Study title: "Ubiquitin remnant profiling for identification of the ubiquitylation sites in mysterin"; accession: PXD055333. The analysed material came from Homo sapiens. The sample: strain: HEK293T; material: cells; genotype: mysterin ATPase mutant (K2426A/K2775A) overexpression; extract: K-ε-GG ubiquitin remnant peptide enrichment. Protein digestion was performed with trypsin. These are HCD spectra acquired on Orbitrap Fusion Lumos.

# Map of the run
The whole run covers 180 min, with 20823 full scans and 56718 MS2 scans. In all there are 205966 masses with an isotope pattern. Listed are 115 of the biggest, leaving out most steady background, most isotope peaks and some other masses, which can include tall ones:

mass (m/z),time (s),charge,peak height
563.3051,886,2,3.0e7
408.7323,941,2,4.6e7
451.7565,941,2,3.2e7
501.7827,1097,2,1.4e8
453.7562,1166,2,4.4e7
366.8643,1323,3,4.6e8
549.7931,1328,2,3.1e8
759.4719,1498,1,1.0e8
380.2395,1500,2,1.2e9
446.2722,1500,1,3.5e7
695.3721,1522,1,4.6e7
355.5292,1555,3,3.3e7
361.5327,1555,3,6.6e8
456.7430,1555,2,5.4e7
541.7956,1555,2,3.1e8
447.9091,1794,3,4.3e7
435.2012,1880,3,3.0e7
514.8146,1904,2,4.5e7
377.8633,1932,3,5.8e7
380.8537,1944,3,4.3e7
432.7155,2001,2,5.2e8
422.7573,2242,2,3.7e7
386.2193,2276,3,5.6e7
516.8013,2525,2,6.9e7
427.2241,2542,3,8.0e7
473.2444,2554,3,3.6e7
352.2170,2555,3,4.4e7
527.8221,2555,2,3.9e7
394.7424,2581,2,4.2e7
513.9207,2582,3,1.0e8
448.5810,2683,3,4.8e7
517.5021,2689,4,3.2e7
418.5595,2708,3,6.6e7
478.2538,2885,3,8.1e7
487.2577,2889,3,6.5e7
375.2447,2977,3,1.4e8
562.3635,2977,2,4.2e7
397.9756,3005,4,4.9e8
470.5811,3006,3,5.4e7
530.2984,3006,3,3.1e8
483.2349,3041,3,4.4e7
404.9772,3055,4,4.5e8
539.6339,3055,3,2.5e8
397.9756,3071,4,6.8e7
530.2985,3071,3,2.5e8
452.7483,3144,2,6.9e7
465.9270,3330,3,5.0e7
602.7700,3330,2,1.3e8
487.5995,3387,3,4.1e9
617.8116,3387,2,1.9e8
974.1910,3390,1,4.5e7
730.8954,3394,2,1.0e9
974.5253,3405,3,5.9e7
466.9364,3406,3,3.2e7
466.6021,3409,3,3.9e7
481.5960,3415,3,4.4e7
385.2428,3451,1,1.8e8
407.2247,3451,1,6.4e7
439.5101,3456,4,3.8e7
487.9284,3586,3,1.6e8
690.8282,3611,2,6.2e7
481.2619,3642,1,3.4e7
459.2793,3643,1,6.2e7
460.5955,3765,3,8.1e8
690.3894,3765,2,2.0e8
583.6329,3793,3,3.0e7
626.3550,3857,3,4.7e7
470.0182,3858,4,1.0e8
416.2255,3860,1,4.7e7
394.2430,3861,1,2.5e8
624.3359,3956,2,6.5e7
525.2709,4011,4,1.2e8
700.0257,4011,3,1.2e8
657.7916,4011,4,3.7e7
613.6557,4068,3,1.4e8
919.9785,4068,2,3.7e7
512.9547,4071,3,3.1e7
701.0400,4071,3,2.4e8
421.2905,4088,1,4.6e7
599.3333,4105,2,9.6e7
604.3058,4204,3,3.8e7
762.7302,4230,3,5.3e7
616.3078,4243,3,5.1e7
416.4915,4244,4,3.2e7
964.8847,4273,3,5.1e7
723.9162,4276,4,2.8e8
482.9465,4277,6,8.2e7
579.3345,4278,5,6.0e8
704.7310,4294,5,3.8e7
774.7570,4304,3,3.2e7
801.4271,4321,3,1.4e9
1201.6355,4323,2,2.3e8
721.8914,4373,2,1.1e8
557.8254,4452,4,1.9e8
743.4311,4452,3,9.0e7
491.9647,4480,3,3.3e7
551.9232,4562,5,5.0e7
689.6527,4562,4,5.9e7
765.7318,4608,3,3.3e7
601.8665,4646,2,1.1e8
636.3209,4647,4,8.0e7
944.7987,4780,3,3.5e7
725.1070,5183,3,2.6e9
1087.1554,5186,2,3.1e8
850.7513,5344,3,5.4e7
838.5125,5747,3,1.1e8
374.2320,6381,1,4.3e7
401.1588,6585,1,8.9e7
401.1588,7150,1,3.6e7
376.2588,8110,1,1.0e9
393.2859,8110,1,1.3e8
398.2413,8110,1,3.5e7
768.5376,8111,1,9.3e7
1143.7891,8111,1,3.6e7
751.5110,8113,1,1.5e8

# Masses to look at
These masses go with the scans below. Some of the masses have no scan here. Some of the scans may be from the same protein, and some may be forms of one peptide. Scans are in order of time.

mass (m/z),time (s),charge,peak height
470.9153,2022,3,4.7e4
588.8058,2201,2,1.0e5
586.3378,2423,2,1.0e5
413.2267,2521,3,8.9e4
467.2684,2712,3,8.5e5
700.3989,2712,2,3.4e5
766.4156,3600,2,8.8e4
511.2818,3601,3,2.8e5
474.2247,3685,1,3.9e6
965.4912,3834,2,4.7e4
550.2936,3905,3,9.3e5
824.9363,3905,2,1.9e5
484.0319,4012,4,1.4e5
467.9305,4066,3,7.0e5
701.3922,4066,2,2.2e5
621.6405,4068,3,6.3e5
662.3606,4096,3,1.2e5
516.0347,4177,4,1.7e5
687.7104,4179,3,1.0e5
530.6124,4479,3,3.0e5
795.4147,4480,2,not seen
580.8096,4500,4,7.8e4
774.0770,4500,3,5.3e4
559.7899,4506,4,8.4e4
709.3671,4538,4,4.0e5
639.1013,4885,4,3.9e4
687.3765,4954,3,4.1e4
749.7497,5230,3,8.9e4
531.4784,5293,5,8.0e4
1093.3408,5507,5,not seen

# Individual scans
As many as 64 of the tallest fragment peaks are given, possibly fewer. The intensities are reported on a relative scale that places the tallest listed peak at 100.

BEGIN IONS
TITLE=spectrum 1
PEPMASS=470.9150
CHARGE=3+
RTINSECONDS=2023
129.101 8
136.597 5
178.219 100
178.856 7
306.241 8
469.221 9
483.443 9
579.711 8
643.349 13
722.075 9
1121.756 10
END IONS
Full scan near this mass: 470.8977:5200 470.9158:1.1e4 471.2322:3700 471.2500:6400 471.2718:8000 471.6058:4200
Interpreted peaks:
b7²⁺	469.221
y1-H2O	129.101
Peptide call: KEDC[+57.0215]KYIVVEK (0.45)

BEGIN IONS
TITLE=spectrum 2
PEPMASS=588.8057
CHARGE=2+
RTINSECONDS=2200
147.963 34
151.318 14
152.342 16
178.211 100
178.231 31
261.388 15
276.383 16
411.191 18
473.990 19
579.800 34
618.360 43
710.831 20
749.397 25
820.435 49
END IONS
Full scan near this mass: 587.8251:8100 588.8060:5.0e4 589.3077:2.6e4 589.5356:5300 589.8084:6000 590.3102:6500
Interpreted peaks:
y5	618.360
y6 +M	749.397
y7 +A	820.435
b4-NH3	411.191
prec-H2O²⁺	579.800
Peptide call: QDIAMAK[+114.0429]SAK (0.70); QDIAMAKSAK[+114.0429] (0.20)

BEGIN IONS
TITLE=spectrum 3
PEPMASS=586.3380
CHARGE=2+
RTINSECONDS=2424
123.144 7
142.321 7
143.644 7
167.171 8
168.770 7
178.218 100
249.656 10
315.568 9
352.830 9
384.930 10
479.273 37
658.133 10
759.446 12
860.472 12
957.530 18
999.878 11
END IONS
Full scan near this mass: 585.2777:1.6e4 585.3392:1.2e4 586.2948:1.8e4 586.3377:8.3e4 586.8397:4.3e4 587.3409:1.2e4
Interpreted peaks:
y5	759.446
y6 +T	860.472
y7 +P	957.530
y7²⁺	479.273
Peptide call: LTPTELK[+114.0429]QK (0.50); LTPTELKQK[+114.0429] (0.40)

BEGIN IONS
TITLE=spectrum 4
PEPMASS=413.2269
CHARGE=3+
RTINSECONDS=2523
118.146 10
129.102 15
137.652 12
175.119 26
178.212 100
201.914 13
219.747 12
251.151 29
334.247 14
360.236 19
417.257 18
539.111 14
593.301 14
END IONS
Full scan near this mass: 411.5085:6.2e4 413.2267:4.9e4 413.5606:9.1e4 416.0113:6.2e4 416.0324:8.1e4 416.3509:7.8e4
Interpreted peaks:
y1 +R	175.119
y2 +K[+114.0429]	417.257
b2 +IH	251.151
b5 +LDN	593.301
Peptide call: IHLDNLDK[+114.0429]R (0.99)

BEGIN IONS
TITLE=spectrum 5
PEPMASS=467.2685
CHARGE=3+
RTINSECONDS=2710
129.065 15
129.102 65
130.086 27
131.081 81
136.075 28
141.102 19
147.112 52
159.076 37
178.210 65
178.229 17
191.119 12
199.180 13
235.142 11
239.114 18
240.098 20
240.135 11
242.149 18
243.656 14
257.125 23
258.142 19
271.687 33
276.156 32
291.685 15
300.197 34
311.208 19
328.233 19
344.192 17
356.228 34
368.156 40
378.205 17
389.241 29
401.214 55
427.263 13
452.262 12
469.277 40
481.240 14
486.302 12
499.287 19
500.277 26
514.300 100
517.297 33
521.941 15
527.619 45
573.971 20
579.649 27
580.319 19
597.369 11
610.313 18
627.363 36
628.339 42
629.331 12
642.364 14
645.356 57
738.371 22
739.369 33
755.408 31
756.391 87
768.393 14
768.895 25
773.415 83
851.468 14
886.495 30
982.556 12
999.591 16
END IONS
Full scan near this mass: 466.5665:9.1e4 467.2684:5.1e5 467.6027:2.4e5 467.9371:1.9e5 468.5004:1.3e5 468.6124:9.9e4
Interpreted peaks:
y1 +K	147.112
y2 +E	276.156
y3 +L	389.241
y4 +Q	517.297
y5 +Q	645.356
y6 +Q	773.415
y7 +I	886.495
y8 +L	999.591
b2 +SA	159.076
b3 +K[+114.0429]	401.214
b4 +L	514.300
y1-H2O	129.102
y1-NH3	130.086
y2-H2O	258.142
y4-H2O	499.287
y4-NH3	500.277
y5-NH3	628.339
y6-H2O	755.408
y6-NH3	756.391
y6-H2O²⁺	378.205
y8-NH3	982.556
a2	131.081
a4	486.302
internal-IQ	242.149
internal-QQ	257.125
internal-K[+114.0429]L-CO	328.233
internal-K[+114.0429]L	356.228
internal-AK[+114.0429]L	427.263
internal-K[+114.0429]LIQ	597.369
Peptide call: SAK[+114.0429]LIQQQLEK (0.99)

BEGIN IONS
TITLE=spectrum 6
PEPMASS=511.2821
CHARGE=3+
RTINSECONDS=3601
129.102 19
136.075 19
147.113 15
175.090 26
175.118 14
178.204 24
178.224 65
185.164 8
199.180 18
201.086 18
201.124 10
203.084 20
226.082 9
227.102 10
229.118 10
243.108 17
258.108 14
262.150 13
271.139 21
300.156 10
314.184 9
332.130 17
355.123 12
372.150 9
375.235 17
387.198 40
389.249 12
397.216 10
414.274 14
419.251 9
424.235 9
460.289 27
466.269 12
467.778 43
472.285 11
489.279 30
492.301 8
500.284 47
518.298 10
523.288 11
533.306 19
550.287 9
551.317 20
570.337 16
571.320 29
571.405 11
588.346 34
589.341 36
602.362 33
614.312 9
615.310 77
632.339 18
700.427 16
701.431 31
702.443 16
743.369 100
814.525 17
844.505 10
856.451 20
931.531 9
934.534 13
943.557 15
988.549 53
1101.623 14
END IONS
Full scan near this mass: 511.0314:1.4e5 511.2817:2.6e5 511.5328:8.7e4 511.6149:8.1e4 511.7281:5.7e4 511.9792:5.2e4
Interpreted peaks:
y1 +R	175.118
y2 +S	262.150
y3 +I	375.235
y4 +N	489.279
y5 +L	602.362
y6 +K[+114.0429]	844.505
y7 +S	931.531
y7²⁺	466.269
y8 +G	988.549
y9 +I	1101.623
y9²⁺	551.317
b2 +MA	203.084
b3 +E	332.130
a2	175.090
internal-AEV	300.156
internal-GSK[+114.0429]	387.198
internal-IGSK[+114.0429]	500.284
Peptide call: MAEVIGSK[+114.0429]LNISR (0.99)

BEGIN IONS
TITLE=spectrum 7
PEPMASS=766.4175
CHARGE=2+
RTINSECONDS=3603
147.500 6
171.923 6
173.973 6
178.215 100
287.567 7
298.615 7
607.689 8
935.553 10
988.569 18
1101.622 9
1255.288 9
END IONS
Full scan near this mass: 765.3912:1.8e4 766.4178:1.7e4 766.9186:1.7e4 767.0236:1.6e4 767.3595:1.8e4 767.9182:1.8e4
Interpreted peaks:
y8	988.569
y9 +I	1101.622
Peptide call: MAEVIGSK[+114.0429]LNISR (0.60)

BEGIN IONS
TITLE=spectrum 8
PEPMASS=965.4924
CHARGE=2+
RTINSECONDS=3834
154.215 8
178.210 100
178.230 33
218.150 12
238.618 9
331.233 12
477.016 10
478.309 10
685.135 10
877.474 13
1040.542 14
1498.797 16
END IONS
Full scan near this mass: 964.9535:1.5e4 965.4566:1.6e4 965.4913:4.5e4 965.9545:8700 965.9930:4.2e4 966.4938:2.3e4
Interpreted peaks:
y2 +AK	218.150
y3 +L	331.233
y4 +F	478.309
y8	877.474
y9 +Y	1040.542
Peptide call: TSIMSK[+114.0429]QYGNEVFLAK (0.90)

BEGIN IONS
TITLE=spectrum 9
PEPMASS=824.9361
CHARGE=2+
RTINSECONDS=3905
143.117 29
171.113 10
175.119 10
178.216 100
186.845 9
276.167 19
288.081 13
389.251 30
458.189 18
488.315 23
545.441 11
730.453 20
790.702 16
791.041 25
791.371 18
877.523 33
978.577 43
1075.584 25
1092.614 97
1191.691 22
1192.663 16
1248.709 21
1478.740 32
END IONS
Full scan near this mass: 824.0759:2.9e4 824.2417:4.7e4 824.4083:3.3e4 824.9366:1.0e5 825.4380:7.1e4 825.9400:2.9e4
Interpreted peaks:
y1 +R	175.119
y2 +T	276.167
y3 +L	389.251
y4 +V	488.315
y5 +K[+114.0429]	730.453
y6 +F	877.523
y7 +T	978.577
y8 +N	1092.614
y9 +V	1191.691
y10 +G	1248.709
y12 +DD	1478.740
b2 +AV	171.113
b5 +DDG	458.189
y8-NH3	1075.584
a2	143.117
internal-DDG	288.081
Peptide call: AVDDGVNTFK[+114.0429]VLTR (0.99)

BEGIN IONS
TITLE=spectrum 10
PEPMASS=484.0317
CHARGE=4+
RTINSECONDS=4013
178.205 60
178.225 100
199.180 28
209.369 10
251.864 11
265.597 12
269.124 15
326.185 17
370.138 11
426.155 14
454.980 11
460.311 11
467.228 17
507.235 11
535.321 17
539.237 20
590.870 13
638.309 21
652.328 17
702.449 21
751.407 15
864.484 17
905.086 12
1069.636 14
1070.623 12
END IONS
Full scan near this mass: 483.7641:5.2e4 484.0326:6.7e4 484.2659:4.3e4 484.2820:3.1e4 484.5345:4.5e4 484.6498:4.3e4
Interpreted peaks:
y4	460.311
y5 +K[+114.0429]	702.449
y9	1069.636
y9²⁺	535.321
b5	652.328
b7 +IV	864.484
a2	199.180
internal-PGN	269.124
internal-C[+57.0215]QH	426.155
internal-IC[+57.0215]QH	539.237
Peptide call: LIC[+57.0215]QHIVPGNVK[+114.0429]SLLK (0.90)

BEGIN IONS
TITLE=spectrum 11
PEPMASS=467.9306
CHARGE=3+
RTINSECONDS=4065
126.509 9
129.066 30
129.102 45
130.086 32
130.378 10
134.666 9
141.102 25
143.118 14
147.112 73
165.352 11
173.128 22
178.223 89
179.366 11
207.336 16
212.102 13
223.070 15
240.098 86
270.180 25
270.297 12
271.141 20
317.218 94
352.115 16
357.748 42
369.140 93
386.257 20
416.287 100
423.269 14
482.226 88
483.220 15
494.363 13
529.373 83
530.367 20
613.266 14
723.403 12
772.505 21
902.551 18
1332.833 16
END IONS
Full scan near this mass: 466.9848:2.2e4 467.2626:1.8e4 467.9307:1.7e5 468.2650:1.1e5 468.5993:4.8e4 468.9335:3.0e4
Interpreted peaks:
y1 +K	147.112
y3 +GI	317.218
y4 +V	416.287
y5 +I	529.373
y6²⁺ +K[+114.0429]	386.257
y7 +M	902.551
y1-H2O	129.102
y1-NH3	130.086
b2-H2O	240.098
b3-H2O	369.140
b4-H2O	482.226
b5-H2O	613.266
internal-IVG	270.180
Peptide call: EQELMK[+114.0429]IVGIK (0.99)

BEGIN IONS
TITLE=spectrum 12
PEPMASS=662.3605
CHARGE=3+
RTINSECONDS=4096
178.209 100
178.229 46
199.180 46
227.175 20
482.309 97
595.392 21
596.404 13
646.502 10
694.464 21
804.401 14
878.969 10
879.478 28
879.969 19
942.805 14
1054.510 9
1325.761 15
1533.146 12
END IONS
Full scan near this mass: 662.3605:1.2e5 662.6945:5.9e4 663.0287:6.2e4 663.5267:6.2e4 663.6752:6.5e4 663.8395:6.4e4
Interpreted peaks:
y4	482.309
y5 +I	595.392
y6 +V	694.464
y11	1325.761
y14²⁺ +LC[+57.0215]C[+57.0215]	879.969
b2 +LI	227.175
a2	199.180
Peptide call: LILC[+57.0215]C[+57.0215]NSTSK[+114.0429]VIPPIR (0.90)

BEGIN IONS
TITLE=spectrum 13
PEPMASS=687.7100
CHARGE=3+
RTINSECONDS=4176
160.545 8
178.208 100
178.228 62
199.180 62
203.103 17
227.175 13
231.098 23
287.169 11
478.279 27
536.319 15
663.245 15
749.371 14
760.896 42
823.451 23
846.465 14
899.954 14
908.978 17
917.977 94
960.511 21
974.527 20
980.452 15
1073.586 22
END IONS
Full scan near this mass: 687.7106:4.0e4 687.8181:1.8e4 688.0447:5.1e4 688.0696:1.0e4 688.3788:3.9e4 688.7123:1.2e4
Interpreted peaks:
y3 +FK[+114.0429]K	536.319
y6 +GMV	823.451
y7 +H	960.511
y8 +L	1073.586
y13²⁺	760.896
y17²⁺	917.977
y18²⁺ +L	974.527
b2 +IL	227.175
y17-H2O²⁺	908.978
a2	199.180
Peptide call: ILGSGISSSSVLHGMVFK[+114.0429]K (0.90)

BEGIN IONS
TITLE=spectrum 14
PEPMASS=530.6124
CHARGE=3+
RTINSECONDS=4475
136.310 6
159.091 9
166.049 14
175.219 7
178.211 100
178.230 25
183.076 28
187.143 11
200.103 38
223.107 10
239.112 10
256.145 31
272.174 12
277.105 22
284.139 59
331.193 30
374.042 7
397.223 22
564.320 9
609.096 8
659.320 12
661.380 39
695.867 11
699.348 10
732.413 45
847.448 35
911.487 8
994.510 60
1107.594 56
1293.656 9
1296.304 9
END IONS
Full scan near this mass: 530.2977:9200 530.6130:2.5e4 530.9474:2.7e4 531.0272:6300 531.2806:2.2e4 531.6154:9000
Interpreted peaks:
y3 +K[+114.0429]FR	564.320
y4 +P	661.380
y4²⁺	331.193
y5 +A	732.413
y6 +D	847.448
y7 +F	994.510
y8 +L	1107.594
y9 +W	1293.656
y10²⁺ +P	695.867
b2 +AQ	200.103
b2-NH3	183.076
b11-H2O²⁺	699.348
internal-PW-CO	256.145
internal-PW	284.139
internal-PWL	397.223
internal-PWLFD	659.320
W immonium	159.091
Peptide call: AQPWLFDAPK[+114.0429]FR (0.99)

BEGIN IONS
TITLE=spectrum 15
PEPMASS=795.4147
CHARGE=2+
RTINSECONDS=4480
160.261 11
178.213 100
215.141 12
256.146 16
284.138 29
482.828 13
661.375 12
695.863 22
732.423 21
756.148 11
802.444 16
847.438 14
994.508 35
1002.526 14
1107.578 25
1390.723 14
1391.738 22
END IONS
The same neutral mass as scan 14, in a different charge state and at about the same time. Recurring here: scan 14's y4, y6, y7 and y10²⁺.
Interpreted peaks:
y4	661.375
y6 +DA	847.438
y7 +F	994.508
y10 +PWL	1390.723
y10²⁺	695.863
y10 iso1	1391.738
Peptide call: AQPWLFDAPK[+114.0429]FR (0.99)

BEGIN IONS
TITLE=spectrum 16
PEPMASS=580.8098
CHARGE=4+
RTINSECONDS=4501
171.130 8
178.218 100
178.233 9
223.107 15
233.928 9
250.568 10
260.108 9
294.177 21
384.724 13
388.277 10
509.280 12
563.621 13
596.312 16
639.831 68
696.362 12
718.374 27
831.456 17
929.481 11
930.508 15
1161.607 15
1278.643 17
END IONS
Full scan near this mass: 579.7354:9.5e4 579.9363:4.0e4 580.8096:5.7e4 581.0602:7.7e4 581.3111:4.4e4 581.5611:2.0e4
Interpreted peaks:
y2 +FK	294.177
y6	718.374
y7 +L	831.456
y8 +V	930.508
y9²⁺ +S	509.280
y11²⁺ +SS	596.312
y12 +S	1278.643
y12²⁺	639.831
y13²⁺ +I	696.362
b2 +VC[+57.0215]	260.108
b8	929.481
Peptide call: VC[+57.0215]K[+114.0429]ILGSGISSSSVLHGMVFK (0.90)

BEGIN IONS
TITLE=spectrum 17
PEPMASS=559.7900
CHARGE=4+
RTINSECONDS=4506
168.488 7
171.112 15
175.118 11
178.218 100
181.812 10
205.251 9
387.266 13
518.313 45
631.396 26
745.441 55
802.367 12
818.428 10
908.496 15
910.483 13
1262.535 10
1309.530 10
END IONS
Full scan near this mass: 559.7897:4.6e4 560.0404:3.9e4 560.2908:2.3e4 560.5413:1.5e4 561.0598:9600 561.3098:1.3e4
Interpreted peaks:
y1 +R	175.118
y3 +LV	387.266
y4 +M	518.313
y5 +I	631.396
y6 +N	745.441
y7 +Y	908.496
y12²⁺	818.428
y14²⁺ +AL	910.483
b2 +VA	171.112
Peptide call: VADMALHYANK[+114.0429]YNIMLVR (0.99)

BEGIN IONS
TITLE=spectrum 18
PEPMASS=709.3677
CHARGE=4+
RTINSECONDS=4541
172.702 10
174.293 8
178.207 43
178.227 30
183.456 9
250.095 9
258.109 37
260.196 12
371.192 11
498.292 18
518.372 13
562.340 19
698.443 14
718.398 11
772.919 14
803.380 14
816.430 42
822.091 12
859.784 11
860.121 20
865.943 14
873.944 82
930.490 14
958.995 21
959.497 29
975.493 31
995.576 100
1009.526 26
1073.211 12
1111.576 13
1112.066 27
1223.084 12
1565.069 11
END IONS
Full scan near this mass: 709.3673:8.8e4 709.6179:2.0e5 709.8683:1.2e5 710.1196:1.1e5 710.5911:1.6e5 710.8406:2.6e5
Interpreted peaks:
y2 +LK	260.196
y6	698.443
y9 +PEA	995.576
y9²⁺	498.292
y10²⁺ +K	562.340
y13²⁺ +EYE	772.919
y14²⁺ +S	816.430
y15²⁺ +D	873.944
y16²⁺ +I	930.490
y17²⁺ +G	958.995
y18²⁺ +T	1009.526
y20²⁺ +GF	1111.576
y21³⁺ +K[+114.0429]	822.091
y22³⁺ +I	859.784
b3 +AGE	258.109
b4 +I	371.192
b9	975.493
y22³⁺ iso1	860.121
y17²⁺ iso1	959.497
Peptide call: AGEIK[+114.0429]GFTGIDSEYEKPEAPELVLK (0.99)

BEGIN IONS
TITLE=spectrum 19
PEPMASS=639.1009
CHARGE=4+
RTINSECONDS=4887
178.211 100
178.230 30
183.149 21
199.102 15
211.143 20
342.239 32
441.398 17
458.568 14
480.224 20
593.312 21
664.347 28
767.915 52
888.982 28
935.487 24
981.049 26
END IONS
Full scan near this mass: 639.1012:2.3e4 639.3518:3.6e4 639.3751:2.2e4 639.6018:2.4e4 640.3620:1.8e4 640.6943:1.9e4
Interpreted peaks:
y13²⁺	767.915
y14²⁺ +K[+114.0429]	888.982
y16²⁺ +AI	981.049
b4	480.224
b5 +I	593.312
b6 +A	664.347
Peptide call: HDNIIAIK[+114.0429]DILRPTVPYGEFK (0.85)

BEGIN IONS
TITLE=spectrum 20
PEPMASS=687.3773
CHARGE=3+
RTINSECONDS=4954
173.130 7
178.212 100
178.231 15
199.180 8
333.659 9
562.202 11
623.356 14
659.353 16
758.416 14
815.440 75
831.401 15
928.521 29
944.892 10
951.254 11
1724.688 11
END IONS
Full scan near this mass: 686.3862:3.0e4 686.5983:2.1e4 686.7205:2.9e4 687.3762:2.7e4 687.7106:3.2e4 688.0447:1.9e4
Interpreted peaks:
y5	659.353
y6 +V	758.416
y7 +G	815.440
y8 +I	928.521
b10²⁺	623.356
Peptide call: QDYLK[+114.0429]GLSIIGVQQIDR (0.90)

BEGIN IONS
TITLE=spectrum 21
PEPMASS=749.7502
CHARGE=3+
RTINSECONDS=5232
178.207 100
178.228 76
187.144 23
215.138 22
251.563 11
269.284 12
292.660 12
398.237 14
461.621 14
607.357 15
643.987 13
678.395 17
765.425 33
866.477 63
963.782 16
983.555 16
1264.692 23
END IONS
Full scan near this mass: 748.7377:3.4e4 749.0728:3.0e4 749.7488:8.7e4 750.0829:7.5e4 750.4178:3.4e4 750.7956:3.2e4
Interpreted peaks:
y5	607.357
y6 +A	678.395
y7 +S	765.425
y8 +T	866.477
y12	1264.692
b8	983.555
a2	215.138
Peptide call: EITK[+114.0429]GLNLPTSITSAAFTLR (0.90)

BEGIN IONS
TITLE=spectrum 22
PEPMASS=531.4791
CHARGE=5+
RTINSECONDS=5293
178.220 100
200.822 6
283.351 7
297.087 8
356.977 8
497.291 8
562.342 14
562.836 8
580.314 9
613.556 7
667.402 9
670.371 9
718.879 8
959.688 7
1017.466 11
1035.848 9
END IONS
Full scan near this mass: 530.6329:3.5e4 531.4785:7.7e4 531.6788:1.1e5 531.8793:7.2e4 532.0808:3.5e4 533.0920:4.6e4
Interpreted peaks:
y4	667.402
y8²⁺	562.342
y10²⁺ +SE	670.371
b8	1017.466
Peptide call: FVELHFDELPSSELETILHK[+114.0429]R (0.60)

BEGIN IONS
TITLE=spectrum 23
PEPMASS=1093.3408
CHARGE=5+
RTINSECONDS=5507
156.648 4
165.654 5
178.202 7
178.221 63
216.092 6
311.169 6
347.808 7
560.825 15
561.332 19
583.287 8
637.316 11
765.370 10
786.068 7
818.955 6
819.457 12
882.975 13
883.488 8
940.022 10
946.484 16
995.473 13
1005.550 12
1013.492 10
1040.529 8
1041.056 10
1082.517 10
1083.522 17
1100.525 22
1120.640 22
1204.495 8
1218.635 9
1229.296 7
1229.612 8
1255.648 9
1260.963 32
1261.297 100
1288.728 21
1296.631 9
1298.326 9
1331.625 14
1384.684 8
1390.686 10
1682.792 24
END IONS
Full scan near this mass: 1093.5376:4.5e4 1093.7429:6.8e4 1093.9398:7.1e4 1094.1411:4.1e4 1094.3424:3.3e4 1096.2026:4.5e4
Interpreted peaks: no ion series assigned
Peptide call: no confident match

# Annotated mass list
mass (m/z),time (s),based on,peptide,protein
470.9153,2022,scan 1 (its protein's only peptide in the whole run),KEDC[+57.0215]KYIVVEK (only a guess),"MSMB, if the peptide is right (rests on one peptide)"
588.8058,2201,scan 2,QDIAMAK[+114.0429]SAK (site uncertain),SRPRB
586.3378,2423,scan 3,LTPTELK[+114.0429]QK (site uncertain),PAPSS1
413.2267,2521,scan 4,IHLDNLDK[+114.0429]R,MDN1
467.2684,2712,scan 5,SAK[+114.0429]LIQQQLEK,SRPRB
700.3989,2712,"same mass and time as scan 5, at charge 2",SAK[+114.0429]LIQQQLEK,SRPRB
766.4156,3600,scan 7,MAEVIGSK[+114.0429]LNISR (uncertain),"MDN1, if the peptide is right"
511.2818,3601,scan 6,MAEVIGSK[+114.0429]LNISR,MDN1
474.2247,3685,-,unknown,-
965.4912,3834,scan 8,TSIMSK[+114.0429]QYGNEVFLAK,CCT8
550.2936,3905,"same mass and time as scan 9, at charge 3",AVDDGVNTFK[+114.0429]VLTR,CCT8
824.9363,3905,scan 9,AVDDGVNTFK[+114.0429]VLTR,CCT8
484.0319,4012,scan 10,LIC[+57.0215]QHIVPGNVK[+114.0429]SLLK,MDN1
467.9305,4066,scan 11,EQELMK[+114.0429]IVGIK,PHIP
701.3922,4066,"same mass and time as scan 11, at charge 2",EQELMK[+114.0429]IVGIK,PHIP
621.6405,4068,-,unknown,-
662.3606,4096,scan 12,LILC[+57.0215]C[+57.0215]NSTSK[+114.0429]VIPPIR,RFC3
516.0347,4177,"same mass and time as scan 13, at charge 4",ILGSGISSSSVLHGMVFK[+114.0429]K,CCT8
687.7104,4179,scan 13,ILGSGISSSSVLHGMVFK[+114.0429]K,CCT8
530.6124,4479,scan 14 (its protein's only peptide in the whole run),AQPWLFDAPK[+114.0429]FR,NUDT22 (rests on one peptide)
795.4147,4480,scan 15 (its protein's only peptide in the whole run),AQPWLFDAPK[+114.0429]FR,NUDT22 (rests on one peptide)
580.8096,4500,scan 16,VC[+57.0215]K[+114.0429]ILGSGISSSSVLHGMVFK,CCT8
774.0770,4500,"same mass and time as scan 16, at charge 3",VC[+57.0215]K[+114.0429]ILGSGISSSSVLHGMVFK,CCT8
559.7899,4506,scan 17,VADMALHYANK[+114.0429]YNIMLVR,CCT8
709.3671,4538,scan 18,AGEIK[+114.0429]GFTGIDSEYEKPEAPELVLK,PAPSS1
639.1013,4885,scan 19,HDNIIAIK[+114.0429]DILRPTVPYGEFK,MAPK7
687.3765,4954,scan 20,QDYLK[+114.0429]GLSIIGVQQIDR,CDKAL1
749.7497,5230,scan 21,EITK[+114.0429]GLNLPTSITSAAFTLR,ARID3A (or a close relative)
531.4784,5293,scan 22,FVELHFDELPSSELETILHK[+114.0429]R (uncertain),"MDN1, if the peptide is right"
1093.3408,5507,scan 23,unknown,-

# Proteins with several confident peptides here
- Scans 2 and 5: 2 peptides of Signal recognition particle receptor subunit beta (SRPRB, Q9Y5M8). These scans cover residues 182-199 of its 271 residues.
- Scans 3 and 18: 2 peptides of Bifunctional 3'-phosphoadenosine 5'-phosphosulfate synthase 1 (PAPSS1, O43252). These scans cover residues 179-203 and 398-406 of its 624 residues.
- Scans 4, 6 and 10: 3 peptides of Midasin (MDN1, Q9NU22). These scans cover residues 471-479, 593-605 and 1009-1024 of its 5596 residues. Scans 7 and 22 may belong here too.
- Scans 8, 9, 13, 16 and 17: 5 peptides of T-complex protein 1 subunit theta (CCT8, P50990). These scans cover residues 166-181, 204-225, 297-314 and 391-404 of its 548 residues.